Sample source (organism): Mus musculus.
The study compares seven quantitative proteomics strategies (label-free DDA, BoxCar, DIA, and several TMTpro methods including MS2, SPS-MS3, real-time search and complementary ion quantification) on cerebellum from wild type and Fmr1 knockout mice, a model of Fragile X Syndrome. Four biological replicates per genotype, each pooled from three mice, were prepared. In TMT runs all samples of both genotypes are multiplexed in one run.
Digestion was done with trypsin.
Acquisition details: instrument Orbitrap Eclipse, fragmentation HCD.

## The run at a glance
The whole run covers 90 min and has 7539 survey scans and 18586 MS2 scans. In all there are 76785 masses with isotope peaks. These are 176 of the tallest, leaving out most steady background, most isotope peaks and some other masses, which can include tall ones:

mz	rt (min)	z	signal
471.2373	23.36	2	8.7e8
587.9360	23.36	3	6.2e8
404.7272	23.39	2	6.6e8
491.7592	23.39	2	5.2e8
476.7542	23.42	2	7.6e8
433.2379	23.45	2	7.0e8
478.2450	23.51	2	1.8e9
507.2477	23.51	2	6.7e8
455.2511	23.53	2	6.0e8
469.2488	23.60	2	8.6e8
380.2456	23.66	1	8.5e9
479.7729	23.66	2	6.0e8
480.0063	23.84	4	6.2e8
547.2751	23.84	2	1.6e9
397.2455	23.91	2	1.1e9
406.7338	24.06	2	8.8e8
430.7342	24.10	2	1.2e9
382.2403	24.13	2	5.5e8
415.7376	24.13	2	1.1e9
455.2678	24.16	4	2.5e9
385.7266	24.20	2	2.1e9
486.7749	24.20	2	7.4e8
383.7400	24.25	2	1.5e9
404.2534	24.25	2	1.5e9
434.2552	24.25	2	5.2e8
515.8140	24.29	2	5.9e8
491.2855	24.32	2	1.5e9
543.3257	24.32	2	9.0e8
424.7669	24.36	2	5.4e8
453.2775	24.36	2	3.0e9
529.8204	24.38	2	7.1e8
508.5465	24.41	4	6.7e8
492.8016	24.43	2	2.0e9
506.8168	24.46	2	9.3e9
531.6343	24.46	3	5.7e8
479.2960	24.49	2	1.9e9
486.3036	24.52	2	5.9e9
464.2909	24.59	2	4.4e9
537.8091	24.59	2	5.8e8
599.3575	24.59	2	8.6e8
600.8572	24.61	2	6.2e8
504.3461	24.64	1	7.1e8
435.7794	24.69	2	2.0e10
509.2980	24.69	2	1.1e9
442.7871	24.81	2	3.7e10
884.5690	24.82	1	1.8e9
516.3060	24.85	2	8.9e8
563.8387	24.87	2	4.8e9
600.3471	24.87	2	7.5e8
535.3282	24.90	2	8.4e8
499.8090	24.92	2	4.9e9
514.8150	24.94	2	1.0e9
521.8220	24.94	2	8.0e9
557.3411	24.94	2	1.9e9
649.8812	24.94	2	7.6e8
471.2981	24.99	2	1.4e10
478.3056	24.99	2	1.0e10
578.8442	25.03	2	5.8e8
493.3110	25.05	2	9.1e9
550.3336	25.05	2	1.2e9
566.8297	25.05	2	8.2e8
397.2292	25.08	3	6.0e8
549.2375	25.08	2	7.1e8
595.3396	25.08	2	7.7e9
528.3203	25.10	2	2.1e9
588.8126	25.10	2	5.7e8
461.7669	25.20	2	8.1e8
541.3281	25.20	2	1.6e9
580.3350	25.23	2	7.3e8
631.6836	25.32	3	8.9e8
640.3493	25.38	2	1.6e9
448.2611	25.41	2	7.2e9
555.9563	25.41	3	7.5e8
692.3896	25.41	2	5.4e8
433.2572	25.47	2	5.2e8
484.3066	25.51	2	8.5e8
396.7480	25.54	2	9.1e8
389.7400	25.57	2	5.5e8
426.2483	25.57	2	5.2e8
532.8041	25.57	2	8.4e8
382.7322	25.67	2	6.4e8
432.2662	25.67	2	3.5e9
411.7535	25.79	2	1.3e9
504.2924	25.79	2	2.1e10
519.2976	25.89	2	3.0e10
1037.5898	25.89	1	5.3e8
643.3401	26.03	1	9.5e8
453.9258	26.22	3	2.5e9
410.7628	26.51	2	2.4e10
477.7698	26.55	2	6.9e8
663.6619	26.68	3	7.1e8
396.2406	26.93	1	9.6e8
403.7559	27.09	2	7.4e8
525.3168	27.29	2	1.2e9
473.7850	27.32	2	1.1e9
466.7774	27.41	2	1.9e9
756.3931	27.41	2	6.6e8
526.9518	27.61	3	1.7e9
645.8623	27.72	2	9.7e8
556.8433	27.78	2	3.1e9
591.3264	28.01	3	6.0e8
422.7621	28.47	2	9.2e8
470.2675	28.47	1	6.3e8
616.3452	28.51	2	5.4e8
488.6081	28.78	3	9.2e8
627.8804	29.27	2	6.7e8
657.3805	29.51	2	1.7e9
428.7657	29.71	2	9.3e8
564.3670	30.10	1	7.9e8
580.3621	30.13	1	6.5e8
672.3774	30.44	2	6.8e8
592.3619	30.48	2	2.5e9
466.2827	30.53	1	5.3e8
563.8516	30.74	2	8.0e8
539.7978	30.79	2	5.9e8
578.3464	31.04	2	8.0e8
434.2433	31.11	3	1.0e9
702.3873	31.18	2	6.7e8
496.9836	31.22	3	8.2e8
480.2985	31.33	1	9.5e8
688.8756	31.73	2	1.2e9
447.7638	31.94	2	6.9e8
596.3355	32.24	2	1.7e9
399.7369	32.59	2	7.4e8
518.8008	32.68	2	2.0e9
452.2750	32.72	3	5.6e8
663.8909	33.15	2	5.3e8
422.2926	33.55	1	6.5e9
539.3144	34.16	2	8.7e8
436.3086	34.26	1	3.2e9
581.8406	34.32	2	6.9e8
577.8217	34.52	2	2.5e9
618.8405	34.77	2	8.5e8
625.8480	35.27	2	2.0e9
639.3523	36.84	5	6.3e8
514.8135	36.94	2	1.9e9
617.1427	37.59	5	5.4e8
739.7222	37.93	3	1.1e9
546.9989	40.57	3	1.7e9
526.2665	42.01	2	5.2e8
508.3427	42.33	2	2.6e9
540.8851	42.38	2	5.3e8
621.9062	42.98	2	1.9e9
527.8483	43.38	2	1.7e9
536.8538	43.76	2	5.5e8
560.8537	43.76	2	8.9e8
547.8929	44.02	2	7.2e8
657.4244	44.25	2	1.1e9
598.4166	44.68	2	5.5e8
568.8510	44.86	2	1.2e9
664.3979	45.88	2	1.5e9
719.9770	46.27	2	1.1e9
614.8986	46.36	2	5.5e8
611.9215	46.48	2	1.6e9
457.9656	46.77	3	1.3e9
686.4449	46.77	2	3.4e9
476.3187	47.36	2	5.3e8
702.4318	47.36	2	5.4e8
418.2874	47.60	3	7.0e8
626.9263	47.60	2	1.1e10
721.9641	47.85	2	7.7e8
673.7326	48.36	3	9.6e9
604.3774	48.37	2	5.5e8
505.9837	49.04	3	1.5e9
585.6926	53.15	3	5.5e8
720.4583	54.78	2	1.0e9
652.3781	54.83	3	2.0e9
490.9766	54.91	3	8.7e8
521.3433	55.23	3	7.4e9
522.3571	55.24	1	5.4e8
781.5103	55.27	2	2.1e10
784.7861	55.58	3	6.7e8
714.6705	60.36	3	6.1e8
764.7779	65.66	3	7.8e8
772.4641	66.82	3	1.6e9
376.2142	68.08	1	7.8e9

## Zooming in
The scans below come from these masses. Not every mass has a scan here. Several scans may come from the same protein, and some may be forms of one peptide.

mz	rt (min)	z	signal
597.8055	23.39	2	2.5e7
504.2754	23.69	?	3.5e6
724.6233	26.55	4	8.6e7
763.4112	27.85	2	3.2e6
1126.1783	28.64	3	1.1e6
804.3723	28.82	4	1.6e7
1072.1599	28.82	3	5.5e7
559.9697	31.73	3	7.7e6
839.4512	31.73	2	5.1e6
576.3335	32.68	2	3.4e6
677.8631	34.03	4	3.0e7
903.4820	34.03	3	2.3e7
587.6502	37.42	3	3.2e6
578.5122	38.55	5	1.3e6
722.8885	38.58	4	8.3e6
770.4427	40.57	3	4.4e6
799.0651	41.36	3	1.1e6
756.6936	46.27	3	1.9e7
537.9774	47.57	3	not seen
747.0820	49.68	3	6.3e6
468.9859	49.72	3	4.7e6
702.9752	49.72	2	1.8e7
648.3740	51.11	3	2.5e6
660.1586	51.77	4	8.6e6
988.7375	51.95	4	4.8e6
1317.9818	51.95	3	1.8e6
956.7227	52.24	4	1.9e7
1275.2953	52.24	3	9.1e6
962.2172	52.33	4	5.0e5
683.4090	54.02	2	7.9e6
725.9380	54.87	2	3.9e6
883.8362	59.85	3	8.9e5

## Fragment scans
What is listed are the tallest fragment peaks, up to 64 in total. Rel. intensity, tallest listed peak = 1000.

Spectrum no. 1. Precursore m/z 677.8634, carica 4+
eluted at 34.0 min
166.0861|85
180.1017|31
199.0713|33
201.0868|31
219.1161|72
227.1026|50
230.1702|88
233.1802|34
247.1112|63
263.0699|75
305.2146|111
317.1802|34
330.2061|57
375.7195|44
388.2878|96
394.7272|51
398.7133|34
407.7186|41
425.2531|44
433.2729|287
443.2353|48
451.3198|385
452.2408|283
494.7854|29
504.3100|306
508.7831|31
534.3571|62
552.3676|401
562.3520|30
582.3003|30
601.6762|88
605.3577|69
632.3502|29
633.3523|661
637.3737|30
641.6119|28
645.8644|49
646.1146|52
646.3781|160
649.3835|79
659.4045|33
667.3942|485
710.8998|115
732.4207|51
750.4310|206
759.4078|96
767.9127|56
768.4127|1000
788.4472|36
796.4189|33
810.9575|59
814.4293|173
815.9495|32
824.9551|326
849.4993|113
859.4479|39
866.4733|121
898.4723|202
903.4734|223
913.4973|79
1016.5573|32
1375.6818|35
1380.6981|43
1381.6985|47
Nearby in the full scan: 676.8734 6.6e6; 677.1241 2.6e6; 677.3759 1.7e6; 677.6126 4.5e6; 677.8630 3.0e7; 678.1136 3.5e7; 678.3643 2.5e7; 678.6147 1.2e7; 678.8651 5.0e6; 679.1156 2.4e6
Peptide call: [+304.2071]-QAEPEK[+304.2071]EDIM[+15.9949]VM[+15.9949]DTK[+304.2071] (99%)
Source protein: Inositol 1,4,5-trisphosphate-gated calcium channel ITPR1 (Itpr1, P11881)
Fragment annotation: 201.0868: internal AE, 219.1161: internal M[+15.9949]V-CO, 227.1026: internal EP, 247.1112: internal M[+15.9949]V, 263.0699: internal M[+15.9949]D, 305.2146: tag ion, 375.7195: y_4-CH4SO^2, 398.7133: y_4-H2O^2, 407.7186: y_4^2, 433.2729: b_1, 451.3198: y_1, 504.3100: b_2, 534.3571: y_2-H2O, 552.3676: y_2, 562.3520: internal EK[+304.2071], 605.3577: a_3, 633.3523: b_3, 637.3737: b_6-H2O^2, 646.3781: b_6^2, 649.3835: y_3-H2O, 659.4045: internal PEK[+304.2071], 667.3942: y_3, 710.8998: b_7^2, 750.4310: y_4-CH4SO, 768.4127: b_8^2, 788.4472: internal EPEK[+304.2071], 796.4189: y_4-H2O, 814.4293: y_4, 815.9495: b_9-H2O^2, 824.9551: b_9^2, 849.4993: y_5-CH4SO, 859.4479: b_5, 898.4723: b_10^2, 903.4734: internal PEK[+304.2071]ED, 913.4973: y_5, 1016.5573: internal PEK[+304.2071]EDI

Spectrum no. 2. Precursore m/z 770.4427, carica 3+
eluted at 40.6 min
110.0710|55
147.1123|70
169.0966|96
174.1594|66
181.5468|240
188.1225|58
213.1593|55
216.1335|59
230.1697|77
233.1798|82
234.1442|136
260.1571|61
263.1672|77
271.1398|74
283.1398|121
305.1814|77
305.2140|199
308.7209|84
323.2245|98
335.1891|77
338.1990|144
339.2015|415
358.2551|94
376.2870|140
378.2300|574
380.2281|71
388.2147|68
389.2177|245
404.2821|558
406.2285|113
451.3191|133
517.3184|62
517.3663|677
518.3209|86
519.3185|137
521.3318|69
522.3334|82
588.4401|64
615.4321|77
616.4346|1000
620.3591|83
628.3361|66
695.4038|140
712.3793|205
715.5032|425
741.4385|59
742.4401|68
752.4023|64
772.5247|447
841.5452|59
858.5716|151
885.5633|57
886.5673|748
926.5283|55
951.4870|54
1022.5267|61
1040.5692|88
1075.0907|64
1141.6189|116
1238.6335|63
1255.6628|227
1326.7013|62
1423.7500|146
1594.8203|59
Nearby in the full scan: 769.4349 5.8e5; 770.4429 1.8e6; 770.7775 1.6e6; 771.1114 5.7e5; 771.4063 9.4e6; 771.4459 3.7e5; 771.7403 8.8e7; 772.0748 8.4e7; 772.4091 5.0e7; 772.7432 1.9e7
Peptide call: [+304.2071]-VIVVGNPANTNCLTASK[+304.2071] (99%)
Source protein: Malate dehydrogenase, cytoplasmic (Mdh1, P14152)
Fragment annotation: 169.0966: internal PA, 213.1593: internal IV, 271.1398: internal VGN, 283.1398: internal NPA, 305.2140: tag ion, 376.2870: a_1, 404.2821: b_1, 451.3191: y_1, 517.3663: b_2, 588.4401: a_3, 616.4346: b_3, 628.3361: y_9^2, 712.3793: y_11^2, 715.5032: b_4, 772.5247: b_5, 858.5716: a_6, 886.5673: b_6, 926.5283: y_6, 1040.5692: y_7, 1141.6189: y_8, 1238.6335: y_9-NH3, 1255.6628: y_9, 1326.7013: y_10, 1423.7500: y_11, 1594.8203: y_13

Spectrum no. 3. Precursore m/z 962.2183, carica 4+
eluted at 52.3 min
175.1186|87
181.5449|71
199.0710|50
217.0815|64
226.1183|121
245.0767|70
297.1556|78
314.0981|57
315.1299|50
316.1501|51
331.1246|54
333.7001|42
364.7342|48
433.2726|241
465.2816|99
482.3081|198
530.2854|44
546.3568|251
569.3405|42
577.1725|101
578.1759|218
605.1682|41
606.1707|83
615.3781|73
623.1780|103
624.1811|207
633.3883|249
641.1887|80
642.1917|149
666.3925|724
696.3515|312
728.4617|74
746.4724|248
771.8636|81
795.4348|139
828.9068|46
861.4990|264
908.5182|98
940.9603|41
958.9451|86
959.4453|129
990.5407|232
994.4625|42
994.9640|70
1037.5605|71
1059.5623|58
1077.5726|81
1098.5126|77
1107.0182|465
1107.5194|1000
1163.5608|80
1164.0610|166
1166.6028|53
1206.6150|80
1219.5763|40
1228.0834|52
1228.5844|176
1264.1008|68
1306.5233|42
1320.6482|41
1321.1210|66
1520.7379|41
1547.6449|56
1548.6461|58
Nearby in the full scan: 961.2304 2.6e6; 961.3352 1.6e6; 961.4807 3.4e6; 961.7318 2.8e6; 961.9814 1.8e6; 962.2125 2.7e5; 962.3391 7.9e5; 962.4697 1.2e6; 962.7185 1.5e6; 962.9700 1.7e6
Peptide call: [+304.2071]-QISIDESENAELPQAPEAENSTEELEPSPPLR, carrying a sodium ion in place of a proton (+21.982 Da) at an undetermined site (90%)
Source protein: a variant or close relative of Inositol 1,4,5-trisphosphate-gated calcium channel ITPR1 (Itpr1, P11881)
Fragment annotation: 175.1186: y_1, 199.0710: internal ES-H2O, 217.0815: internal ES, 226.1183: internal PQ, 245.0767: internal DE, 297.1556: internal PQA, 315.1299: internal ENA, 316.1501: internal SID, 331.1246: internal SEN, 333.7001: y_6^2, 433.2726: b_1, 465.2816: y_4-NH3, 482.3081: y_4, 546.3568: b_2, 569.3405: y_5, 615.3781: b_3-H2O, 633.3883: b_3, 666.3925: y_6, 728.4617: b_4-H2O, 746.4724: b_4, 795.4348: y_7, 861.4990: b_5, 908.5182: y_8, 958.9451: y_17^2, 959.4453: y_17^2 isotope, 990.5407: b_6, 994.4625: y_18^2, 994.9640: y_18^2 isotope, 1037.5605: y_9, 1059.5623: b_7-H2O, 1077.5726: b_7, 1098.5126: y_20-NH3^2, 1107.0182: y_20^2, 1107.5194: y_20^2 isotope, 1163.5608: y_21^2, 1164.0610: y_21^2 isotope, 1166.6028: y_10, 1206.6150: b_8, 1219.5763: y_22-NH3^2, 1228.0834: y_22^2, 1320.6482: b_9, 1520.7379: b_11

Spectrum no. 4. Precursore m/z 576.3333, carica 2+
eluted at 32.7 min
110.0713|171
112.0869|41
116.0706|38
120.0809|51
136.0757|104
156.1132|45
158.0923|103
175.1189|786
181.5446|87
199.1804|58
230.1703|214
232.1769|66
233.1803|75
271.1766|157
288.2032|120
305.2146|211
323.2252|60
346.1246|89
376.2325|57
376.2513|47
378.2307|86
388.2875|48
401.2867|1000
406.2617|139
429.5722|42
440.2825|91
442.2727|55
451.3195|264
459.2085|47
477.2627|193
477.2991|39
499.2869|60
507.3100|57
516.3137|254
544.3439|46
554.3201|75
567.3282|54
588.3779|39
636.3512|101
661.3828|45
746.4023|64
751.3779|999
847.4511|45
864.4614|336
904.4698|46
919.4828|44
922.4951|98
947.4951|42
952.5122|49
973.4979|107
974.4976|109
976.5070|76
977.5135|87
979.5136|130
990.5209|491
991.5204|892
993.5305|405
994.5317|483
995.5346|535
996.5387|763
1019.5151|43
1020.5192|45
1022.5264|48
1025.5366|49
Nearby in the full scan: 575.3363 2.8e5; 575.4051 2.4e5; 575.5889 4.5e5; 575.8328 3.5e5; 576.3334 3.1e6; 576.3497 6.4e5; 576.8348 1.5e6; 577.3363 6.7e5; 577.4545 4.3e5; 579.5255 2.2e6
Peptide call: [+304.2071]-TTEDIIR (99%)
Source protein: Palmdelphin (Palmd, Q9JHU2)
Fragment annotation: 112.0869: R-NH3 immonium, 158.0923: y_1-NH3, 175.1189: y_1, 271.1766: y_2-NH3, 288.2032: y_2, 305.2146: tag ion, 346.1246: internal TED, 401.2867: y_3, 406.2617: b_1, 459.2085: internal TEDI, 499.2869: y_4-NH3, 507.3100: b_2, 516.3137: y_4, 567.3282: p-H2O^2, 636.3512: b_3, 746.4023: y_6, 751.3779: b_4, 864.4614: b_5

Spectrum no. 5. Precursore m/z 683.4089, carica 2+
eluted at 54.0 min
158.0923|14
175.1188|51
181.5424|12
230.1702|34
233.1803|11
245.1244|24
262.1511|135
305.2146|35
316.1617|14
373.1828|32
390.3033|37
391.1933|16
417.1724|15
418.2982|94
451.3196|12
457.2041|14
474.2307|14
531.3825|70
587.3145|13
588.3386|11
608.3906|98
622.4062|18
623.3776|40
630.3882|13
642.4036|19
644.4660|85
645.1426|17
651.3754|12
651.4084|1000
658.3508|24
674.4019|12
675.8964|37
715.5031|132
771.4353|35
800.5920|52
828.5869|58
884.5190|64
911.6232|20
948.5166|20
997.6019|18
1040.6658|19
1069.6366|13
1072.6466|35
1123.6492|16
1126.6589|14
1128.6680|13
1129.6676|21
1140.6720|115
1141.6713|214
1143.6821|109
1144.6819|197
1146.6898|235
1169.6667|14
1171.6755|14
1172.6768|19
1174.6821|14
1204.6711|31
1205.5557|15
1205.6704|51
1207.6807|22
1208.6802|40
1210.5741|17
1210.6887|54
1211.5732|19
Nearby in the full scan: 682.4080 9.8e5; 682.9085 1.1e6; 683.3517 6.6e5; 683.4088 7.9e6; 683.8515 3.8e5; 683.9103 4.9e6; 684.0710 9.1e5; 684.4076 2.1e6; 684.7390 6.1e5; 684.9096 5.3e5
Peptide call: [+304.2071]-LLLAIM[+15.9949]ESR (60%); [+304.2071]-LLLALM[+15.9949]ESR (35%)
Source protein: Inositol 1,4,5-trisphosphate-gated calcium channel ITPR1 (Itpr1, P11881) (or a close relative)
Fragment annotation for the first candidate: 158.0923: y_1-NH3, 175.1188: y_1, 245.1244: y_2-NH3, 262.1511: y_2, 305.2146: tag ion, 373.1828: y_3-H2O, 390.3033: a_1, 391.1933: y_3, 418.2982: b_1, 474.2307: y_4-CH4SO, 531.3825: b_2, 587.3145: y_5-CH4SO, 644.4660: b_3, 651.4084: p-CH4SO^2, 658.3508: y_6-CH4SO, 674.4019: p-H2O^2, 715.5031: b_4, 771.4353: y_7-CH4SO, 800.5920: a_5, 828.5869: b_5, 884.5190: y_8-CH4SO, 911.6232: b_6-CH4SO, 948.5166: y_8, 1040.6658: b_7-CH4SO

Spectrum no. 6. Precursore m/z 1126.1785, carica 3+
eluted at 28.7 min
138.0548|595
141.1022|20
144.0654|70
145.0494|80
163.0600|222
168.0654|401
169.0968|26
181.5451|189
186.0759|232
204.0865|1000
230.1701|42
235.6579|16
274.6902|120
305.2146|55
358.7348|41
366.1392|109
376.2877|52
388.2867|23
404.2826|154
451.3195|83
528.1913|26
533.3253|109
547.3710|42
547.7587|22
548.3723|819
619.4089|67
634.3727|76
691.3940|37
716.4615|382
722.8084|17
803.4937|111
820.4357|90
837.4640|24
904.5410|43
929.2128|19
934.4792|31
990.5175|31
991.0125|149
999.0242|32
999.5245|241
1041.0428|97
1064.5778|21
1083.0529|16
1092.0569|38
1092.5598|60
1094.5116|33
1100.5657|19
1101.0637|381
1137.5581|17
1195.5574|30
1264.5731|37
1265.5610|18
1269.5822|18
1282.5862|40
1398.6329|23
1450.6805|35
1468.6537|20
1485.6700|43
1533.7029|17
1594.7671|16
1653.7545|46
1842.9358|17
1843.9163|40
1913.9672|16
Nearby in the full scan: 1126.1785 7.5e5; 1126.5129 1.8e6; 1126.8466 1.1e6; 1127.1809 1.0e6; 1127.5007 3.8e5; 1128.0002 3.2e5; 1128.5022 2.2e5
Peptide call: [+304.2071]-VETGEN[+1378.4757]C[+57.0215]TSPAPK[+304.2071] (90%)
Source protein: Inositol 1,4,5-trisphosphate-gated calcium channel ITPR1 (Itpr1, P11881)
Fragment annotation: 138.0548: ox HexNAc fragment, 141.1022: internal PA-CO, 144.0654: ox HexNAc fragment, 168.0654: ox HexNAc-2H2O, 169.0968: internal PA, 186.0759: ox HexNAc-H2O, 204.0865: ox HexNAc, 274.6902: y_2^2, 305.2146: tag ion, 358.7348: y_4^2, 366.1392: ox HexHexNAc, 376.2877: a_1, 404.2826: b_1, 451.3195: y_1, 528.1913: ox Hex2HexNAc, 533.3253: b_2, 548.3723: y_2, 619.4089: y_3, 634.3727: b_3, 691.3940: b_4, 716.4615: y_4, 803.4937: y_5, 820.4357: b_5, 904.5410: y_6, 934.4792: b_6, 999.5245: Y0^2, 1064.5778: y_7, 1094.5116: b_7, 1101.0637: Y1^2, 1195.5574: b_8, 1264.5731: b_9-H2O, 1265.5610: b_9-NH3, 1282.5862: b_9, 1450.6805: b_11, 1594.7671: y_12

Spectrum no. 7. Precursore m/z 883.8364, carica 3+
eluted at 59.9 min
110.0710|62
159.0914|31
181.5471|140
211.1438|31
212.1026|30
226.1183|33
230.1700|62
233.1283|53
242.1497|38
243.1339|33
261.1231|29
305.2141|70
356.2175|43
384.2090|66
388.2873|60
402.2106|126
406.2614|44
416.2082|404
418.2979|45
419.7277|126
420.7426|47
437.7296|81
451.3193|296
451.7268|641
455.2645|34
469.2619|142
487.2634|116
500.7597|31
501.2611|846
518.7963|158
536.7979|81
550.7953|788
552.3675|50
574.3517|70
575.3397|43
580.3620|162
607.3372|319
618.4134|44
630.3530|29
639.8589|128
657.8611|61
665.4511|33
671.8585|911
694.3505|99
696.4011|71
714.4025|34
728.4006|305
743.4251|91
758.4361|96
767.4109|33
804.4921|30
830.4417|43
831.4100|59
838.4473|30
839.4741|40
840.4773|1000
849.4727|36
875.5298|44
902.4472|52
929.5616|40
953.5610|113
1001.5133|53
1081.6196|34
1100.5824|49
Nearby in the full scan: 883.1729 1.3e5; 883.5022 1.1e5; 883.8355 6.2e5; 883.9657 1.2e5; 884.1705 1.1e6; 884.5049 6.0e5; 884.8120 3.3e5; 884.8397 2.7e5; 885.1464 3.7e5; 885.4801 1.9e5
Peptide call: [+304.2071]-NM[+15.9949]GAHAVVLELLQIPYEK[+304.2071] (99%)
Source protein: Inositol 1,4,5-trisphosphate-gated calcium channel ITPR1 (Itpr1, P11881)
Fragment annotation: 110.0710: H immonium, 211.1438: internal IP, 233.1283: internal PY-CO, 242.1497: internal LQ, 243.1339: internal LE, 261.1231: internal PY, 305.2141: tag ion, 356.2175: internal LEL, 416.2082: b_5^2, 420.7426: y_4^2, 451.3193: y_1, 451.7268: b_6^2, 501.2611: b_7^2, 550.7953: b_8^2, 580.3620: y_2, 607.3372: b_9^2, 630.3530: b_4-CH4SO, 671.8585: b_10^2, 694.3505: b_4, 728.4006: b_11^2, 743.4251: y_3, 767.4109: b_5-CH4SO, 831.4100: b_5, 838.4473: b_6-CH4SO, 840.4773: y_4, 902.4472: b_6, 953.5610: y_5, 1001.5133: b_7, 1081.6196: y_6, 1100.5824: b_8

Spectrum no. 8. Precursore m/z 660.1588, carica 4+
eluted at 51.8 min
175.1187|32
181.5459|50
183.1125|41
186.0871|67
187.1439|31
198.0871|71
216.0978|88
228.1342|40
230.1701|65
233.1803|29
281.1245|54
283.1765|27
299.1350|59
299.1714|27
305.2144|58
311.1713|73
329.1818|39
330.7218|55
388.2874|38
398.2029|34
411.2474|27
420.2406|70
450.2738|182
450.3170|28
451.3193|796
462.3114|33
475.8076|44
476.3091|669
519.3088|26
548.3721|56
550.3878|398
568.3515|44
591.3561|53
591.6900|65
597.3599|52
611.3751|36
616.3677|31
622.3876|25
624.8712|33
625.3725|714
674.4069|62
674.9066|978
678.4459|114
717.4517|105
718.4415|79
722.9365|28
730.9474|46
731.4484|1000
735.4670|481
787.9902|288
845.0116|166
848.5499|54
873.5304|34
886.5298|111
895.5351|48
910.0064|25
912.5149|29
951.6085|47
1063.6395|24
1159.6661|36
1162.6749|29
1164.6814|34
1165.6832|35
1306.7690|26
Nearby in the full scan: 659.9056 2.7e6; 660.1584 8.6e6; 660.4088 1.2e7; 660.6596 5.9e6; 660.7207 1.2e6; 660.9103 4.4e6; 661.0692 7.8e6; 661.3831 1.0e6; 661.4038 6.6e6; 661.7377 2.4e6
Peptide call: [+304.2071]-DVK[+304.2071]PSNVLINTLGQVK[+304.2071] (99%)
Source protein: Dual specificity mitogen-activated protein kinase kinase 6 (Map2k6, P70236)
Fragment annotation: 186.0871: internal GQ, 198.0871: internal NT-H2O, 216.0978: internal NT, 228.1342: internal IN, 281.1245: internal PSN-H2O, 299.1350: internal PSN, 299.1714: internal LGQ, 305.2144: tag ion, 311.1713: internal INT-H2O, 329.1818: internal INT, 398.2029: internal PSNV, 420.2406: b_1, 451.3193: y_1, 476.3091: b_3^2, 519.3088: b_2, 550.3878: y_2, 568.3515: b_5^2, 616.3677: b_6-H2O^2, 625.3725: b_6^2, 674.9066: b_7^2, 678.4459: y_3, 717.4517: y_4-H2O, 718.4415: y_4-NH3, 722.9365: b_8-NH3^2, 731.4484: b_8^2, 735.4670: y_4, 787.9902: b_9^2, 845.0116: b_10^2, 848.5499: y_5, 886.5298: b_11-H2O^2, 895.5351: b_11^2, 951.6085: b_3, 1063.6395: y_7

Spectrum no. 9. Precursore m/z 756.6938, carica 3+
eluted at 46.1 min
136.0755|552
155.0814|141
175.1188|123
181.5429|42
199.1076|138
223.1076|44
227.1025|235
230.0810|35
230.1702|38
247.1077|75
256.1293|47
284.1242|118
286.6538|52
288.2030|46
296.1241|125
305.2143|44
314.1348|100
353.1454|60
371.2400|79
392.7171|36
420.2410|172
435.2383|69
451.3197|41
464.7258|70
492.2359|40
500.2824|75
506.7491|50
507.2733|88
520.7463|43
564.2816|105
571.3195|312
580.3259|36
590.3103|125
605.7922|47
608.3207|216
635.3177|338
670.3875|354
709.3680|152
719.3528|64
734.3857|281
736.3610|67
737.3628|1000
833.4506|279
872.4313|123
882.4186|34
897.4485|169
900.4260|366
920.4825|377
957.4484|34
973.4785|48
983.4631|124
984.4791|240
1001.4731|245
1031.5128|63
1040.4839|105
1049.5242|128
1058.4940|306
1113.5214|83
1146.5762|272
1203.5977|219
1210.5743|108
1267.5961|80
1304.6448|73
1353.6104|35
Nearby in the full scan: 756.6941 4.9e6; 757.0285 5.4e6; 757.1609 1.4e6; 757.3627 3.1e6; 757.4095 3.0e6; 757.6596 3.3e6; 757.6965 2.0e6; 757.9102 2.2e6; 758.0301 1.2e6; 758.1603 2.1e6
Peptide call: [+304.2071]-DSTEYTGPESYVAEM[+15.9949]IR (99%)
Source protein: Inositol 1,4,5-trisphosphate-gated calcium channel ITPR1 (Itpr1, P11881)
Fragment annotation: 136.0755: Y immonium, 155.0814: internal GP, 175.1188: y_1, 199.1076: internal PE-CO, 227.1025: internal PE, 256.1293: internal TGP, 284.1242: internal GPE, 288.2030: y_2, 296.1241: internal PES-H2O, 305.2143: tag ion, 314.1348: internal PES, 371.2400: y_3-CH4SO, 420.2410: b_1, 435.2383: y_3, 500.2824: y_4-CH4SO, 507.2733: b_2, 564.2816: y_4, 571.3195: y_5-CH4SO, 580.3259: a_3, 590.3103: b_3-H2O, 605.7922: y_10^2, 608.3207: b_3, 635.3177: y_5, 670.3875: y_6-CH4SO, 709.3680: a_4, 719.3528: b_4-H2O, 734.3857: y_6, 737.3628: b_4, 833.4506: y_7-CH4SO, 872.4313: a_5, 882.4186: b_5-H2O, 897.4485: y_7, 900.4260: b_5, 920.4825: y_8-CH4SO, 973.4785: a_6, 983.4631: b_6-H2O, 984.4791: y_8, 1001.4731: b_6, 1040.4839: b_7-H2O, 1049.5242: y_9-CH4SO, 1058.4940: b_7, 1113.5214: y_9, 1146.5762: y_10-CH4SO, 1203.5977: y_11-CH4SO, 1210.5743: y_10, 1267.5961: y_11, 1304.6448: y_12-CH4SO, 1353.6104: b_10-H2O

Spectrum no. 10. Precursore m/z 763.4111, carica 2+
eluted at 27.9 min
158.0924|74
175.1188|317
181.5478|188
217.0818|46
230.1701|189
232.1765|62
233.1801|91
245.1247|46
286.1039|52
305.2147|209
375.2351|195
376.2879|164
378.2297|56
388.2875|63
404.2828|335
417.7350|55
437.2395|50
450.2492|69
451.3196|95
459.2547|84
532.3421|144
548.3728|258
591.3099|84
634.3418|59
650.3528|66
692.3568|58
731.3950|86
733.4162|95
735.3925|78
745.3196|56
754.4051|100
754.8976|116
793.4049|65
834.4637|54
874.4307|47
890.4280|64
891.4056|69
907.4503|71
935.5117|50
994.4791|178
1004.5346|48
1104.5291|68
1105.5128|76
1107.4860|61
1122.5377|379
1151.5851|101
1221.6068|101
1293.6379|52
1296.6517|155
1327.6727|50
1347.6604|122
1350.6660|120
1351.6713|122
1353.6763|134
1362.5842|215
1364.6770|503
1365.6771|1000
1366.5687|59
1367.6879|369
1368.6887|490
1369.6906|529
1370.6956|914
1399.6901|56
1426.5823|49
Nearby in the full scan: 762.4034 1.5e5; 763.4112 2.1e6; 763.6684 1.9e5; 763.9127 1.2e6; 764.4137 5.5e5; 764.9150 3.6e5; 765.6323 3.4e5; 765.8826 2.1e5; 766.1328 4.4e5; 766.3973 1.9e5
Peptide call: [+304.2071]-VQSNTTSELSR (99%)
Source protein: Thyroid hormone receptor interactor 12 (Trip12, A0A087WP92)
Fragment annotation: 158.0924: y_1-NH3, 175.1188: y_1, 245.1247: y_2-NH3, 305.2147: tag ion, 375.2351: y_3, 376.2879: a_1, 404.2828: b_1, 532.3421: b_2, 591.3099: y_5, 692.3568: y_6, 733.4162: b_4, 754.4051: p-H2O^2, 754.8976: p-NH3^2, 793.4049: y_7, 834.4637: b_5, 890.4280: y_8-NH3, 907.4503: y_8, 935.5117: b_6, 994.4791: y_9, 1004.5346: b_7-H2O, 1104.5291: y_10-H2O, 1105.5128: y_10-NH3, 1122.5377: y_10, 1151.5851: b_8

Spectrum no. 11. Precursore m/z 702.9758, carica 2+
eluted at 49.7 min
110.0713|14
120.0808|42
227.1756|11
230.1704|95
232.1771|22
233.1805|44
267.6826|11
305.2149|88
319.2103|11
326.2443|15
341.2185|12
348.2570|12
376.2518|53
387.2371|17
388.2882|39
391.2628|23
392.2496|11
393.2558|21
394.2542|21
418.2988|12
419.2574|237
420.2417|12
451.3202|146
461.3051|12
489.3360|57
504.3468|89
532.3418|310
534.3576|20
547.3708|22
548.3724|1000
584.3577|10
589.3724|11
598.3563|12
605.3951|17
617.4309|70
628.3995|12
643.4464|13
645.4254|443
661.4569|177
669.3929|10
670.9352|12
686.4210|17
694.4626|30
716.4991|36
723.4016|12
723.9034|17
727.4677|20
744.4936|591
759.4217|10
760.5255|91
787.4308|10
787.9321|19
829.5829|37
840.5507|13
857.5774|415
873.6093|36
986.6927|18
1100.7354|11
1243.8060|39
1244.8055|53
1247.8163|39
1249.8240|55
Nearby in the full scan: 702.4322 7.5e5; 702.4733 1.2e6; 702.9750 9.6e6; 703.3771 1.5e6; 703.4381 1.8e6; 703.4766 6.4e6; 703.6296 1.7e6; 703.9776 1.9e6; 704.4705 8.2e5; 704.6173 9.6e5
Peptide call: [+304.2071]-NLIVIPK[+304.2071] (99%)
Source protein: 1,5-anhydro-D-fructose reductase (Akr1e2, Q9DCT1)
Fragment annotation: 227.1756: internal LI, 305.2149: tag ion, 326.2443: internal LIV, 391.2628: a_1, 419.2574: b_1, 451.3202: y_1, 504.3468: a_2, 532.3418: b_2, 548.3724: y_2, 617.4309: a_3, 628.3995: b_3-NH3, 643.4464: y_3-H2O, 645.4254: b_3, 661.4569: y_3, 694.4626: p-NH3^2, 716.4991: a_4, 727.4677: b_4-NH3, 744.4936: b_4, 760.5255: y_4, 829.5829: a_5, 840.5507: b_5-NH3, 857.5774: b_5, 873.6093: y_5, 986.6927: y_6

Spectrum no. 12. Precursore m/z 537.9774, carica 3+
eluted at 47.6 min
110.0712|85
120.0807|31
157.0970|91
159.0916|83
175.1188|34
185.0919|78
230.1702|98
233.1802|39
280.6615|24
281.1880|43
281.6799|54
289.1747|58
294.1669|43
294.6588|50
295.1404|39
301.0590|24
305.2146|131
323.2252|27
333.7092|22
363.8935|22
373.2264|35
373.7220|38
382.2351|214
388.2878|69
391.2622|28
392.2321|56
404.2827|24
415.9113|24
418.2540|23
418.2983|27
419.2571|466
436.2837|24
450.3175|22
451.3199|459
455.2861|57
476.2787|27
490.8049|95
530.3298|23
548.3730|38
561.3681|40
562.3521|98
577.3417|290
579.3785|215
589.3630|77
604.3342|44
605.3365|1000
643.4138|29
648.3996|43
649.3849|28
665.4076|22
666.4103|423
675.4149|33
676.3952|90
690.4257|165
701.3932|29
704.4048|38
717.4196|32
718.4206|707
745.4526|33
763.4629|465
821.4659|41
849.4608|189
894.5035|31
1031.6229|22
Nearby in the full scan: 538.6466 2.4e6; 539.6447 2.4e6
Peptide call: [+304.2071]-NWLMPSQK[+304.2071] (99%)
Source protein: Inositol 1,4,5-trisphosphate-gated calcium channel ITPR1 (Itpr1, P11881)
Fragment annotation: 157.0970: internal PS-CO, 159.0916: W immonium, 185.0919: internal PS, 281.6799: y_2-NH3^2, 305.2146: tag ion, 333.7092: y_3^2, 373.2264: y_4-H2O^2, 373.7220: y_4-NH3^2, 382.2351: y_4^2, 391.2622: a_1, 419.2571: b_1, 451.3199: y_1, 561.3681: y_2-H2O, 562.3521: y_2-NH3, 577.3417: a_2, 579.3785: y_2, 605.3365: b_2, 648.3996: y_3-H2O, 649.3849: y_3-NH3, 666.4103: y_3, 690.4257: a_3, 701.3932: b_3-NH3, 718.4206: b_3, 745.4526: y_4-H2O, 763.4629: y_4, 821.4659: a_4, 849.4608: b_4, 894.5035: y_5

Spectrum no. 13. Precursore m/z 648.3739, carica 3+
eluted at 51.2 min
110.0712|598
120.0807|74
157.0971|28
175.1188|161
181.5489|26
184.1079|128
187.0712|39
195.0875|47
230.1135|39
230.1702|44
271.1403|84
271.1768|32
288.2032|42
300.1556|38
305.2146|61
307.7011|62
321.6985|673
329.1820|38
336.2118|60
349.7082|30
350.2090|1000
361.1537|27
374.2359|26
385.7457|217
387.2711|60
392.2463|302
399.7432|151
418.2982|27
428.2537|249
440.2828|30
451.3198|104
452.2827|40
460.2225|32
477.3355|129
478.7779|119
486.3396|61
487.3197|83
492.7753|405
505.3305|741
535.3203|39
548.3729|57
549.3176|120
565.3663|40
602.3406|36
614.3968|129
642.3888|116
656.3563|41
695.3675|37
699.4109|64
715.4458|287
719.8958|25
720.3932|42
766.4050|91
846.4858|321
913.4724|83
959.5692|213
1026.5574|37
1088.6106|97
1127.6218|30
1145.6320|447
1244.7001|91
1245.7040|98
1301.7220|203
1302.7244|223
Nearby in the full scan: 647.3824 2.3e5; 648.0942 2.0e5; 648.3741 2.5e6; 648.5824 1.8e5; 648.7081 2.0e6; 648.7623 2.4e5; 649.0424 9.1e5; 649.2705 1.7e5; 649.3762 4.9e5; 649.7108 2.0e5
Peptide call: [+304.2071]-SIHGVGELMTQVVLR (99%)
Source protein: Inositol 1,4,5-trisphosphate-gated calcium channel ITPR1 (Itpr1, P11881)
Fragment annotation: 110.0712: H immonium, 157.0971: internal GV, 175.1188: y_1, 187.0712: internal GE, 195.0875: internal HG, 230.1135: internal TQ, 271.1768: y_2-NH3, 288.2032: y_2, 300.1556: internal GEL, 305.2146: tag ion, 307.7011: y_5^2, 321.6985: b_3^2, 329.1820: internal TQV, 350.2090: b_4^2, 361.1537: internal MTQ, 387.2711: y_3, 392.2463: b_1, 399.7432: b_5^2, 428.2537: b_6^2, 440.2828: internal QVVL, 460.2225: internal MTQV, 477.3355: a_2, 486.3396: y_4, 487.3197: b_2-H2O, 492.7753: b_7^2, 505.3305: b_2, 549.3176: b_8^2, 614.3968: y_5, 642.3888: b_3, 656.3563: b_10-H2O^2, 699.4109: b_4, 715.4458: y_6, 719.8958: y_13^2, 720.3932: y_13^2 isotope, 846.4858: y_7, 959.5692: y_8, 1088.6106: y_9, 1127.6218: y_10-H2O, 1145.6320: y_10, 1244.7001: y_11, 1245.7040: y_11 isotope, 1301.7220: y_12, 1302.7244: y_12 isotope

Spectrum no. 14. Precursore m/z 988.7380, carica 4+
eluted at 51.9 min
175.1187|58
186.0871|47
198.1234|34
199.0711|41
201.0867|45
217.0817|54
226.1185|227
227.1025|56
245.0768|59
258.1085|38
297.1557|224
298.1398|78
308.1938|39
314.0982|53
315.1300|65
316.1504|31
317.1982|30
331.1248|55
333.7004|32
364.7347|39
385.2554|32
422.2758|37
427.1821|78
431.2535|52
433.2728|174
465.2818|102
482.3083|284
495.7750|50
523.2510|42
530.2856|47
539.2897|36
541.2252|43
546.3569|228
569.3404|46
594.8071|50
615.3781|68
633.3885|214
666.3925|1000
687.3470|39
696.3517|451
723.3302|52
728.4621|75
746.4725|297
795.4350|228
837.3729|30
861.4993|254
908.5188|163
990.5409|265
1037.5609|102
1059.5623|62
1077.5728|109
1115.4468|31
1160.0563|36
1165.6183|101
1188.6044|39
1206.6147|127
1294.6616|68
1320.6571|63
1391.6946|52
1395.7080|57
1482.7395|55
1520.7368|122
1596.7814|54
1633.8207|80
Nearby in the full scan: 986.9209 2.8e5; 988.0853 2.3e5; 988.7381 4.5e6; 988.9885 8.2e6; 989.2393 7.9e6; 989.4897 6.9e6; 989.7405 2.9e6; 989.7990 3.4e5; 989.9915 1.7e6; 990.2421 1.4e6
Peptide call: [+304.2071]-QISIDESENAELPQAPEAENSTEQELEPSPPLR (99%)
Source protein: Inositol 1,4,5-trisphosphate-gated calcium channel ITPR1 (Itpr1, P11881)
Fragment annotation: 175.1187: y_1, 186.0871: internal NA, 198.1234: internal PQ-CO, 199.0711: internal ES-H2O, 201.0867: internal AE, 217.0817: internal ES, 226.1185: internal PQ, 227.1025: internal PE, 245.0768: internal DE, 258.1085: internal EQ, 297.1557: internal PQA, 298.1398: internal APE, 308.1938: internal PPL, 315.1300: internal ENA, 316.1504: internal SID, 331.1248: internal SEN, 333.7004: y_6^2, 385.2554: y_3, 427.1821: internal PEAE, 433.2728: b_1, 465.2818: y_4-NH3, 482.3083: y_4, 523.2510: internal PQAPE, 541.2252: internal PEAEN, 546.3569: b_2, 569.3404: y_5, 615.3781: b_3-H2O, 633.3885: b_3, 666.3925: y_6, 728.4621: b_4-H2O, 746.4725: b_4, 795.4350: y_7, 861.4993: b_5, 908.5188: y_8, 990.5409: b_6, 1037.5609: y_9, 1059.5623: b_7-H2O, 1077.5728: b_7, 1160.0563: y_21^2, 1165.6183: y_10, 1188.6044: b_8-H2O, 1206.6147: b_8, 1294.6616: y_11, 1320.6571: b_9, 1391.6946: b_10, 1395.7080: y_12, 1482.7395: y_13, 1520.7368: b_11, 1596.7814: y_14, 1633.8207: b_12

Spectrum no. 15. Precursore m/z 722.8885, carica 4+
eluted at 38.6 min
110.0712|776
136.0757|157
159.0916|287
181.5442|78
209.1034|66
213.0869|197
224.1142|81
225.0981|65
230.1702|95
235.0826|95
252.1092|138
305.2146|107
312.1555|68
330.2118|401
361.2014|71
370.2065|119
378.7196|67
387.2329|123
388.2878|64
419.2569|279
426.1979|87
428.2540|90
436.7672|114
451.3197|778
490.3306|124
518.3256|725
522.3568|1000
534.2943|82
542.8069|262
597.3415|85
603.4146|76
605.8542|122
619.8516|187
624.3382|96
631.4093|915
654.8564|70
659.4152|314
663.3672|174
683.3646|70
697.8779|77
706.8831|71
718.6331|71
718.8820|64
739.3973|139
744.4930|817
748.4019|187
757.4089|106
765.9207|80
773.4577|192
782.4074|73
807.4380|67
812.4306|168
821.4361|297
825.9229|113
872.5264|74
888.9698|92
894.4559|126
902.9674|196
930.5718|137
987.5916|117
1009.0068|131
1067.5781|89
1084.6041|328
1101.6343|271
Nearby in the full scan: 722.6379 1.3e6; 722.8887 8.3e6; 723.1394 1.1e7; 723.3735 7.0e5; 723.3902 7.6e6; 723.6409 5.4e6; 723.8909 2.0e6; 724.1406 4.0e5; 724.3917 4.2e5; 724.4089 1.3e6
Peptide call: [+304.2071]-NVIIWGNHSSTQYPDVNHAK[+304.2071] (99%)
Source protein: Malate dehydrogenase, cytoplasmic (Mdh1, P14152)
Fragment annotation: 110.0712: H immonium, 136.0757: Y immonium, 159.0916: W immonium, 209.1034: internal HA, 213.0869: internal PD, 224.1142: internal NH-CO, 225.0981: internal HS, 252.1092: internal NH, 305.2146: tag ion, 312.1555: internal PDV, 330.2118: y_3^2, 378.7196: y_4-NH3^2, 387.2329: y_4^2, 419.2569: b_1, 426.1979: internal PDVN, 428.2540: y_5-NH3^2, 436.7672: y_5^2, 451.3197: y_1, 490.3306: a_2, 518.3256: b_2, 522.3568: y_2, 534.2943: y_7-NH3^2, 542.8069: y_7^2, 603.4146: a_3, 619.8516: b_8^2, 624.3382: y_8^2, 631.4093: b_3, 654.8564: b_9-NH3^2, 659.4152: y_3, 663.3672: b_9^2, 697.8779: b_10-H2O^2, 706.8831: b_10^2, 718.6331: p-NH3^4, 718.8820: p-NH3^4 isotope, 744.4930: b_4, 748.4019: b_11-H2O^2, 757.4089: b_11^2, 773.4577: y_4, 782.4074: y_11^2, 812.4306: b_12-H2O^2, 821.4361: b_12^2, 825.9229: y_12^2, 872.5264: y_5, 894.4559: y_13^2, 902.9674: b_13^2, 930.5718: b_5, 987.5916: b_6, 1009.0068: b_15^2, 1067.5781: y_7-NH3, 1084.6041: y_7, 1101.6343: b_7

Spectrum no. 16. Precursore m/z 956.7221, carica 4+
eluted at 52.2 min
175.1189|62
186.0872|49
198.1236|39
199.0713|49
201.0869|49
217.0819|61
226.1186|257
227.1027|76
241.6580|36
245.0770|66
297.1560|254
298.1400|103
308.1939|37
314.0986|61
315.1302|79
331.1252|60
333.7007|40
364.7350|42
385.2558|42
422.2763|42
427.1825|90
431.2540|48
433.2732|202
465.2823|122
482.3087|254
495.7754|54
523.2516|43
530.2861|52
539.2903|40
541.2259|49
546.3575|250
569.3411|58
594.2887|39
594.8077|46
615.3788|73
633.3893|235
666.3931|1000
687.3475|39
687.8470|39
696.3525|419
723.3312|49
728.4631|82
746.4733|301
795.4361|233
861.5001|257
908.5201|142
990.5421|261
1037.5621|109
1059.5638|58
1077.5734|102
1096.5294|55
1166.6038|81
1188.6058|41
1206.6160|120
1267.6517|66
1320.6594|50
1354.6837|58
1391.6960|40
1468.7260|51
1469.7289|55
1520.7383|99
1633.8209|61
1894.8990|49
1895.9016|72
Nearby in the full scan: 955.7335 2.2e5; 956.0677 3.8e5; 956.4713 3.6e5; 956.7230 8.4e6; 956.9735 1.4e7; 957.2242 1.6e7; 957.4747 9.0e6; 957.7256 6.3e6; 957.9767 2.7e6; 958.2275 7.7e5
Compared with scan 3, this peptide measures about 21.98 Da lighter. The peaks in common include scan 3's y_4, y_5, y_6, y_6^2, y_7, y_8, y_9 and y_10.
Peptide call: [+304.2071]-QISIDESENAELPQAPEAENSTEELEPSPPLR (99%)
Source protein: a variant or close relative of Inositol 1,4,5-trisphosphate-gated calcium channel ITPR1 (Itpr1, P11881)
Fragment annotation: 175.1189: y_1, 186.0872: internal NA, 198.1236: internal PQ-CO, 199.0713: internal ES-H2O, 201.0869: internal AE, 217.0819: internal ES, 226.1186: internal PQ, 227.1027: internal PE, 241.6580: y_4^2, 245.0770: internal DE, 297.1560: internal PQA, 298.1400: internal APE, 308.1939: internal PPL, 315.1302: internal ENA, 331.1252: internal SEN, 333.7007: y_6^2, 385.2558: y_3, 427.1825: internal PEAE, 433.2732: b_1, 465.2823: y_4-NH3, 482.3087: y_4, 523.2516: internal PQAPE, 541.2259: internal PEAEN, 546.3575: b_2, 569.3411: y_5, 594.2887: internal PQAPEA, 615.3788: b_3-H2O, 633.3893: b_3, 666.3931: y_6, 728.4631: b_4-H2O, 746.4733: b_4, 795.4361: y_7, 861.5001: b_5, 908.5201: y_8, 990.5421: b_6, 1037.5621: y_9, 1059.5638: b_7-H2O, 1077.5734: b_7, 1166.6038: y_10, 1188.6058: b_8-H2O, 1206.6160: b_8, 1267.6517: y_11, 1320.6594: b_9, 1354.6837: y_12, 1391.6960: b_10, 1468.7260: y_13, 1469.7289: y_13 isotope, 1520.7383: b_11, 1633.8209: b_12, 1894.8990: y_17, 1895.9016: y_17 isotope

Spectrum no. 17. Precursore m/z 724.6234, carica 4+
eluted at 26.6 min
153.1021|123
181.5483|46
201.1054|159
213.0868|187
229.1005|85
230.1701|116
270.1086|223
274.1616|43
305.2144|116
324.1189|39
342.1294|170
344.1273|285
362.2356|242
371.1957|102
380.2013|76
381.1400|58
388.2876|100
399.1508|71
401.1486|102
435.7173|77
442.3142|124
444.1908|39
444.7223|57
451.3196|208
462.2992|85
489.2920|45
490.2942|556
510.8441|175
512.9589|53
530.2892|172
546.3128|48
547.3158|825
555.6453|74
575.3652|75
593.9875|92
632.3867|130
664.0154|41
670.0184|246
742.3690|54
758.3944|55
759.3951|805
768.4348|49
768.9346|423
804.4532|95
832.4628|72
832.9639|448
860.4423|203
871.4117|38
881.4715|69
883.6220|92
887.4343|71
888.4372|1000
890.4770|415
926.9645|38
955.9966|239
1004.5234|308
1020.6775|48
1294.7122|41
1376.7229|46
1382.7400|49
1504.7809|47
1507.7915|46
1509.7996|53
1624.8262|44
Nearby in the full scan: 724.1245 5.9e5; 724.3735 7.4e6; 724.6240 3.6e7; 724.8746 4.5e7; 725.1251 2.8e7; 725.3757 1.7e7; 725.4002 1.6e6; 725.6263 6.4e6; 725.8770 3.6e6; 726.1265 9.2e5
Peptide call: [+304.2071]-GQGPDEPMDGASGENEHK[+304.2071]K[+304.2071] (99%)
Source protein: Inositol 1,4,5-trisphosphate-gated calcium channel ITPR1 (Itpr1, P11881)
Fragment annotation: 201.1054: internal PM-CO, 213.0868: internal PD, 229.1005: internal PM, 270.1086: internal GPD, 305.2144: tag ion, 324.1189: internal PDE-H2O, 342.1294: internal PDE, 344.1273: internal PMD, 362.2356: b_1, 399.1508: internal GPDE, 401.1486: internal PMDG, 442.3142: y_2^2, 451.3196: y_1, 462.2992: a_2, 490.2942: b_2, 510.8441: y_3^2, 512.9589: y_8^3, 530.2892: b_3-NH3, 547.3158: b_3, 555.6453: y_10^3, 575.3652: y_4^2, 593.9875: y_11^3, 632.3867: y_5^2, 670.0184: y_13^3, 742.3690: b_5-NH3, 759.3951: b_5, 768.9346: y_8^2, 804.4532: y_9^2, 832.9639: y_10^2, 860.4423: a_6, 871.4117: b_6-NH3, 881.4715: y_11-H2O^2, 883.6220: y_2, 888.4372: b_6, 890.4770: y_11^2, 955.9966: y_12^2, 1004.5234: y_13^2, 1020.6775: y_3

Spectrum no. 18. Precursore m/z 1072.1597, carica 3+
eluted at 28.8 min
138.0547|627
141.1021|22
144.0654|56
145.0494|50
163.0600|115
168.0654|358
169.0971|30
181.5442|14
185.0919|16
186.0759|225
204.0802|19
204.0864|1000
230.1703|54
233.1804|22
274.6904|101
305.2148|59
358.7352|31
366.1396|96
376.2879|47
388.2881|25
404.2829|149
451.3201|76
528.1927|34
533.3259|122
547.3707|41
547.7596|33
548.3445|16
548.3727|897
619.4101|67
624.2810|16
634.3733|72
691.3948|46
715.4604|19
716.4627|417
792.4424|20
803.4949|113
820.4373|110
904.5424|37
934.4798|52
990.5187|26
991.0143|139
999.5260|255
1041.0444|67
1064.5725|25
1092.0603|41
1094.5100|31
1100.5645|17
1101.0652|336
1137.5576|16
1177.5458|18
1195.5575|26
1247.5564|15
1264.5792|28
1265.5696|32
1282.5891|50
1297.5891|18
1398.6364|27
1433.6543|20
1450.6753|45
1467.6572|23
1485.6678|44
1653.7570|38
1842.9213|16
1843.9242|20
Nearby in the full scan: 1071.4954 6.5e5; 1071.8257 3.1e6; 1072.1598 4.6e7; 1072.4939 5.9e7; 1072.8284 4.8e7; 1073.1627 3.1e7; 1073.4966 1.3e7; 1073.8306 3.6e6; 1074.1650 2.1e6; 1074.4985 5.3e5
Peptide call: [+304.2071]-VETGEN[+1216.4229]C[+57.0215]TSPAPK[+304.2071] (90%)
Source protein: Inositol 1,4,5-trisphosphate-gated calcium channel ITPR1 (Itpr1, P11881)
Fragment annotation: 138.0547: ox HexNAc fragment, 141.1021: internal PA-CO, 144.0654: ox HexNAc fragment, 168.0654: ox HexNAc-2H2O, 169.0971: internal PA, 185.0919: internal SP, 186.0759: ox HexNAc-H2O, 204.0864: ox HexNAc, 274.6904: y_2^2, 305.2148: tag ion, 358.7352: y_4^2, 366.1396: ox HexHexNAc, 376.2879: a_1, 404.2829: b_1, 451.3201: y_1, 528.1927: ox Hex2HexNAc, 533.3259: b_2, 548.3727: y_2, 619.4101: y_3, 634.3733: b_3, 691.3948: b_4, 716.4627: y_4, 792.4424: a_5, 803.4949: y_5, 820.4373: b_5, 904.5424: y_6, 934.4798: b_6, 999.5260: Y0^2, 1064.5725: y_7, 1094.5100: b_7, 1101.0652: Y1^2, 1177.5458: b_8-H2O, 1195.5575: b_8, 1264.5792: b_9-H2O, 1265.5696: b_9-NH3, 1282.5891: b_9, 1433.6543: b_11-NH3, 1450.6753: b_11

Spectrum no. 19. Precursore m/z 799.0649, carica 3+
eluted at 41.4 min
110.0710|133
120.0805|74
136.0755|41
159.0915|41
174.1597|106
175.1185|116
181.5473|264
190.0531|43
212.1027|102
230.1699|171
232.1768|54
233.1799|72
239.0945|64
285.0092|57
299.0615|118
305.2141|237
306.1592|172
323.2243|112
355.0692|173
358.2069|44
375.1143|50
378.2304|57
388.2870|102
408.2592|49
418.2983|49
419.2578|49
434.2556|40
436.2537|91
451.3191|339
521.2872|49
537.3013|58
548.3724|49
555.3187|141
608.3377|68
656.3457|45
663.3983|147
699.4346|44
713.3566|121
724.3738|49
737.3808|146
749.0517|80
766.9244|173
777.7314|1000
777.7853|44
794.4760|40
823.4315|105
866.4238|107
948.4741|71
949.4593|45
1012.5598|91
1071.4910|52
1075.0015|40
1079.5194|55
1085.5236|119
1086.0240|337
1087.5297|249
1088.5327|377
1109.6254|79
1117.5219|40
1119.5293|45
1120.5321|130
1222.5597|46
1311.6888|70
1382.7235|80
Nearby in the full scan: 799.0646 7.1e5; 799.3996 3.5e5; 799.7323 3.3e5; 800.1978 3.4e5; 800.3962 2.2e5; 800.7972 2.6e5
Peptide call: [+304.2071]-MTAEEM[+15.9949]ASDELK[+304.2071]EMR (99%)
Source protein: Transcription elongation factor A protein 1 (Tcea1, P10711)
Fragment annotation: 175.1185: y_1, 305.2141: tag ion, 306.1592: y_2, 408.2592: a_1, 434.2556: y_4^2, 436.2537: b_1, 537.3013: b_2, 555.3187: y_6^2, 608.3377: b_3, 656.3457: y_8^2, 737.3808: b_4, 777.7314: p-CH4SO^3, 866.4238: b_5, 949.4593: b_6-CH4SO, 1109.6254: y_6, 1222.5597: b_9-CH4SO, 1311.6888: y_8, 1382.7235: y_9

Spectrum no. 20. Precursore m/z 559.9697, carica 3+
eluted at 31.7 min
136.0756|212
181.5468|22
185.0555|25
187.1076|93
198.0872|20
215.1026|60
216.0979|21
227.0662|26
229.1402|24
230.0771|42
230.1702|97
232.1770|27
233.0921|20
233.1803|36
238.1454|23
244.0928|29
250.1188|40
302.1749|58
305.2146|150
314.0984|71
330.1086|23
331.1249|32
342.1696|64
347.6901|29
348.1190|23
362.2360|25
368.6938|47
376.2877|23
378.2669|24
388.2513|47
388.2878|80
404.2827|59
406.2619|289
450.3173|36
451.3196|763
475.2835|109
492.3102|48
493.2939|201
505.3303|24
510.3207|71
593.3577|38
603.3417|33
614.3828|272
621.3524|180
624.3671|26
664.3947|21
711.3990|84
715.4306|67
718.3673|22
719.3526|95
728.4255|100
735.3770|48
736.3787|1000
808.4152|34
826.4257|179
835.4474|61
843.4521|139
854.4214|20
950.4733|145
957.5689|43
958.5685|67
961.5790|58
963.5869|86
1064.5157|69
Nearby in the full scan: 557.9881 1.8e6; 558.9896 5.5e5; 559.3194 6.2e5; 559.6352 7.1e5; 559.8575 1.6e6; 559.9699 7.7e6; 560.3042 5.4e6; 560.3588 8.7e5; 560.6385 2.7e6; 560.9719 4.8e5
Peptide call: [+304.2071]-TSQDVDNYK[+304.2071] (99%)
Source protein: Inositol 1,4,5-trisphosphate-gated calcium channel ITPR1 (Itpr1, P11881)
Fragment annotation: 136.0756: Y immonium, 187.1076: internal DV-CO, 198.0872: internal SQ-H2O, 215.1026: internal DV, 216.0979: internal SQ, 230.0771: internal DN, 244.0928: internal QD, 305.2146: tag ion, 331.1249: internal SQD, 378.2669: a_1, 406.2619: b_1, 451.3196: y_1, 475.2835: b_2-H2O, 493.2939: b_2, 593.3577: a_3, 603.3417: b_3-H2O, 614.3828: y_2, 621.3524: b_3, 711.3990: y_3-NH3, 718.3673: b_4-H2O, 719.3526: b_4-NH3, 728.4255: y_3, 736.3787: b_4, 826.4257: y_4-NH3, 835.4474: b_5, 843.4521: y_4, 950.4733: b_6, 1064.5157: b_7

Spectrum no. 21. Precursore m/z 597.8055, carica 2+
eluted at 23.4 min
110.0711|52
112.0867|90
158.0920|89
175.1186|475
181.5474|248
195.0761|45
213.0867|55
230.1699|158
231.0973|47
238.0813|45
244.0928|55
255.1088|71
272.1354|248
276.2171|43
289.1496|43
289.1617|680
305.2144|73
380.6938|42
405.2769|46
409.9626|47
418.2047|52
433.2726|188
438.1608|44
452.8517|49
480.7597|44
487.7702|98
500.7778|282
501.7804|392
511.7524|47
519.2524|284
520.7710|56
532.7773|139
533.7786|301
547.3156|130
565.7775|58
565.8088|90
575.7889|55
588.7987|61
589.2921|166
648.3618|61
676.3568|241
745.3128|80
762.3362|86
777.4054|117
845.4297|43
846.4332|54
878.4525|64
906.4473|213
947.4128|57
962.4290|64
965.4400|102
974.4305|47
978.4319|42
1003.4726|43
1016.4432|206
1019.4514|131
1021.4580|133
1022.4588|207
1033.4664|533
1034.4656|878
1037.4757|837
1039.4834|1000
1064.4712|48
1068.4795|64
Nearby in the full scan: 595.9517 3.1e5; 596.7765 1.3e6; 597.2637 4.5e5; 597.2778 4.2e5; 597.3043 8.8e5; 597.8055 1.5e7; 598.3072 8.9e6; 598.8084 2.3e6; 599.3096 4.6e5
Peptide call: [+304.2071]-QNETENR (99%)
Source protein: Inositol 1,4,5-trisphosphate-gated calcium channel ITPR1 (Itpr1, P11881)
Fragment annotation: 112.0867: R-NH3 immonium, 158.0920: y_1-NH3, 175.1186: y_1, 272.1354: y_2-NH3, 289.1617: y_2, 305.2144: tag ion, 405.2769: a_1, 418.2047: y_3, 433.2726: b_1, 519.2524: y_4, 547.3156: b_2, 588.7987: p-H2O^2, 589.2921: p-NH3^2, 648.3618: a_3, 676.3568: b_3, 745.3128: y_6-NH3, 762.3362: y_6, 777.4054: b_4, 878.4525: a_5, 906.4473: b_5, 1003.4726: b_6-NH3

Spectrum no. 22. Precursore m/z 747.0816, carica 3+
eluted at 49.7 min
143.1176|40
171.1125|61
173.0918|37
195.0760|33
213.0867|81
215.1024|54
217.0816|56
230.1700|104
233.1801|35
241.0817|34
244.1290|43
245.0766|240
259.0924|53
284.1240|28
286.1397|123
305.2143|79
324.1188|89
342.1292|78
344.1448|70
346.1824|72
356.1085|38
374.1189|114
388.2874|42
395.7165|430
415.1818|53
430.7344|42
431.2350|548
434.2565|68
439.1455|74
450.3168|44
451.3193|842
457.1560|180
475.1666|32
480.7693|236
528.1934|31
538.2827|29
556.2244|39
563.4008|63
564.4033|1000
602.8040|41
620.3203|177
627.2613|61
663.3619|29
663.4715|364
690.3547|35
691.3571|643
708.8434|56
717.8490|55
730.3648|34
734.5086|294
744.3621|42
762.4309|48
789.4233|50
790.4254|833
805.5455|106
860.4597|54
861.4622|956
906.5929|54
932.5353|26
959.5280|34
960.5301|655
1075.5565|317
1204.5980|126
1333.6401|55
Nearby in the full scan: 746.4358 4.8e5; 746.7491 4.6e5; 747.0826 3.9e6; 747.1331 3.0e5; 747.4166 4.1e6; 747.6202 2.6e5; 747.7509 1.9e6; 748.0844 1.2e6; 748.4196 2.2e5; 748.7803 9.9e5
Peptide call: [+304.2071]-EGEAVAVDEETAAVLK[+304.2071] (99%)
Source protein: Arsenite methyltransferase (As3mt, Q91WU5)
Fragment annotation: 143.1176: internal AV-CO, 171.1125: internal AV, 173.0918: internal TA, 215.1024: internal VD, 217.0816: internal DE-CO, 241.0817: internal EE-H2O, 244.1290: internal TAA, 245.0766: internal DE, 259.0924: internal EE, 286.1397: internal AVD, 305.2143: tag ion, 344.1448: internal VDE, 356.1085: internal DEE-H2O, 374.1189: internal DEE, 415.1818: internal AVDE, 434.2565: b_1, 451.3193: y_1, 475.1666: internal DEET, 564.4033: y_2, 620.3203: b_3, 663.3619: a_4, 663.4715: y_3, 691.3571: b_4, 734.5086: y_4, 762.4309: a_5, 790.4254: b_5, 805.5455: y_5, 861.4622: b_6, 906.5929: y_6, 932.5353: a_7, 960.5301: b_7, 1075.5565: b_8, 1204.5980: b_9, 1333.6401: b_10

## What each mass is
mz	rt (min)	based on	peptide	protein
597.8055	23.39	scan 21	[+304.2071]-QNETENR	Itpr1
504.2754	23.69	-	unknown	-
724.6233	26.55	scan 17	[+304.2071]-GQGPDEPMDGASGENEHK[+304.2071]K[+304.2071]	Itpr1
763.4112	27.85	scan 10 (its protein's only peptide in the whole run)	[+304.2071]-VQSNTTSELSR	Trip12 (rests on one peptide)
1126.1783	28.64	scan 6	[+304.2071]-VETGEN[+1378.4757]C[+57.0215]TSPAPK[+304.2071]	Itpr1
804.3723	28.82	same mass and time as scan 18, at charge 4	[+304.2071]-VETGEN[+1216.4229]C[+57.0215]TSPAPK[+304.2071]	Itpr1
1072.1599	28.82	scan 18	[+304.2071]-VETGEN[+1216.4229]C[+57.0215]TSPAPK[+304.2071]	Itpr1
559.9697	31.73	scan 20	[+304.2071]-TSQDVDNYK[+304.2071]	Itpr1
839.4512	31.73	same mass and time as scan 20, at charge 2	[+304.2071]-TSQDVDNYK[+304.2071]	Itpr1
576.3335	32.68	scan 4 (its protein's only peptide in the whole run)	[+304.2071]-TTEDIIR	Palmd (rests on one peptide)
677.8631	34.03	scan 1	[+304.2071]-QAEPEK[+304.2071]EDIM[+15.9949]VM[+15.9949]DTK[+304.2071]	Itpr1
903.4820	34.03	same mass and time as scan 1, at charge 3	[+304.2071]-QAEPEK[+304.2071]EDIM[+15.9949]VM[+15.9949]DTK[+304.2071]	Itpr1
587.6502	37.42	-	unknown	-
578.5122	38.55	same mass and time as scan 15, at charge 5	[+304.2071]-NVIIWGNHSSTQYPDVNHAK[+304.2071]	Mdh1
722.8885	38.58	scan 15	[+304.2071]-NVIIWGNHSSTQYPDVNHAK[+304.2071]	Mdh1
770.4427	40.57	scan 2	[+304.2071]-VIVVGNPANTNCLTASK[+304.2071]	Mdh1
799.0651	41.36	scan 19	[+304.2071]-MTAEEM[+15.9949]ASDELK[+304.2071]EMR	Tcea1
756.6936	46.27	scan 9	[+304.2071]-DSTEYTGPESYVAEM[+15.9949]IR	Itpr1
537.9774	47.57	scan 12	[+304.2071]-NWLMPSQK[+304.2071]	Itpr1
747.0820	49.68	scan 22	[+304.2071]-EGEAVAVDEETAAVLK[+304.2071]	As3mt
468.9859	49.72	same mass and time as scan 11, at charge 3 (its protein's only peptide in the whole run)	[+304.2071]-NLIVIPK[+304.2071]	Akr1e2 (rests on one peptide)
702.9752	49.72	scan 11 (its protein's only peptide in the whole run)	[+304.2071]-NLIVIPK[+304.2071]	Akr1e2 (rests on one peptide)
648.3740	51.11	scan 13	[+304.2071]-SIHGVGELMTQVVLR	Itpr1
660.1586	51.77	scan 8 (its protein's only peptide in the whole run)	[+304.2071]-DVK[+304.2071]PSNVLINTLGQVK[+304.2071]	Map2k6 (rests on one peptide)
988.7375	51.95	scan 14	[+304.2071]-QISIDESENAELPQAPEAENSTEQELEPSPPLR	Itpr1
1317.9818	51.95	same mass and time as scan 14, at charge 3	[+304.2071]-QISIDESENAELPQAPEAENSTEQELEPSPPLR	Itpr1
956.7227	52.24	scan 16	[+304.2071]-QISIDESENAELPQAPEAENSTEELEPSPPLR	a variant or close relative of Itpr1
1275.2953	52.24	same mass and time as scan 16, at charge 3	[+304.2071]-QISIDESENAELPQAPEAENSTEELEPSPPLR	a variant or close relative of Itpr1
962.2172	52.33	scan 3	[+304.2071]-QISIDESENAELPQAPEAENSTEELEPSPPLR with a sodium ion in place of a proton (+21.982 Da) (unlocalised)	a variant or close relative of Itpr1
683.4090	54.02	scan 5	[+304.2071]-LLLAIM[+15.9949]ESR (I or L uncertain)	Itpr1 (or a close relative)
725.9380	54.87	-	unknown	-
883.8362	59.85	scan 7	[+304.2071]-NM[+15.9949]GAHAVVLELLQIPYEK[+304.2071]	Itpr1

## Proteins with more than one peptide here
- Scans 1, 3, 5, 6, 7, 9, 12, 13, 14, 16, 17, 18, 20 and 21: 12 peptides of Inositol 1,4,5-trisphosphate-gated calcium channel ITPR1 (Itpr1, P11881) or of its close relatives.
- Scans 2 and 15: 2 peptides of Malate dehydrogenase, cytoplasmic (Mdh1, P14152). These scans cover residues 126-142 and 180-199 of its 334 residues.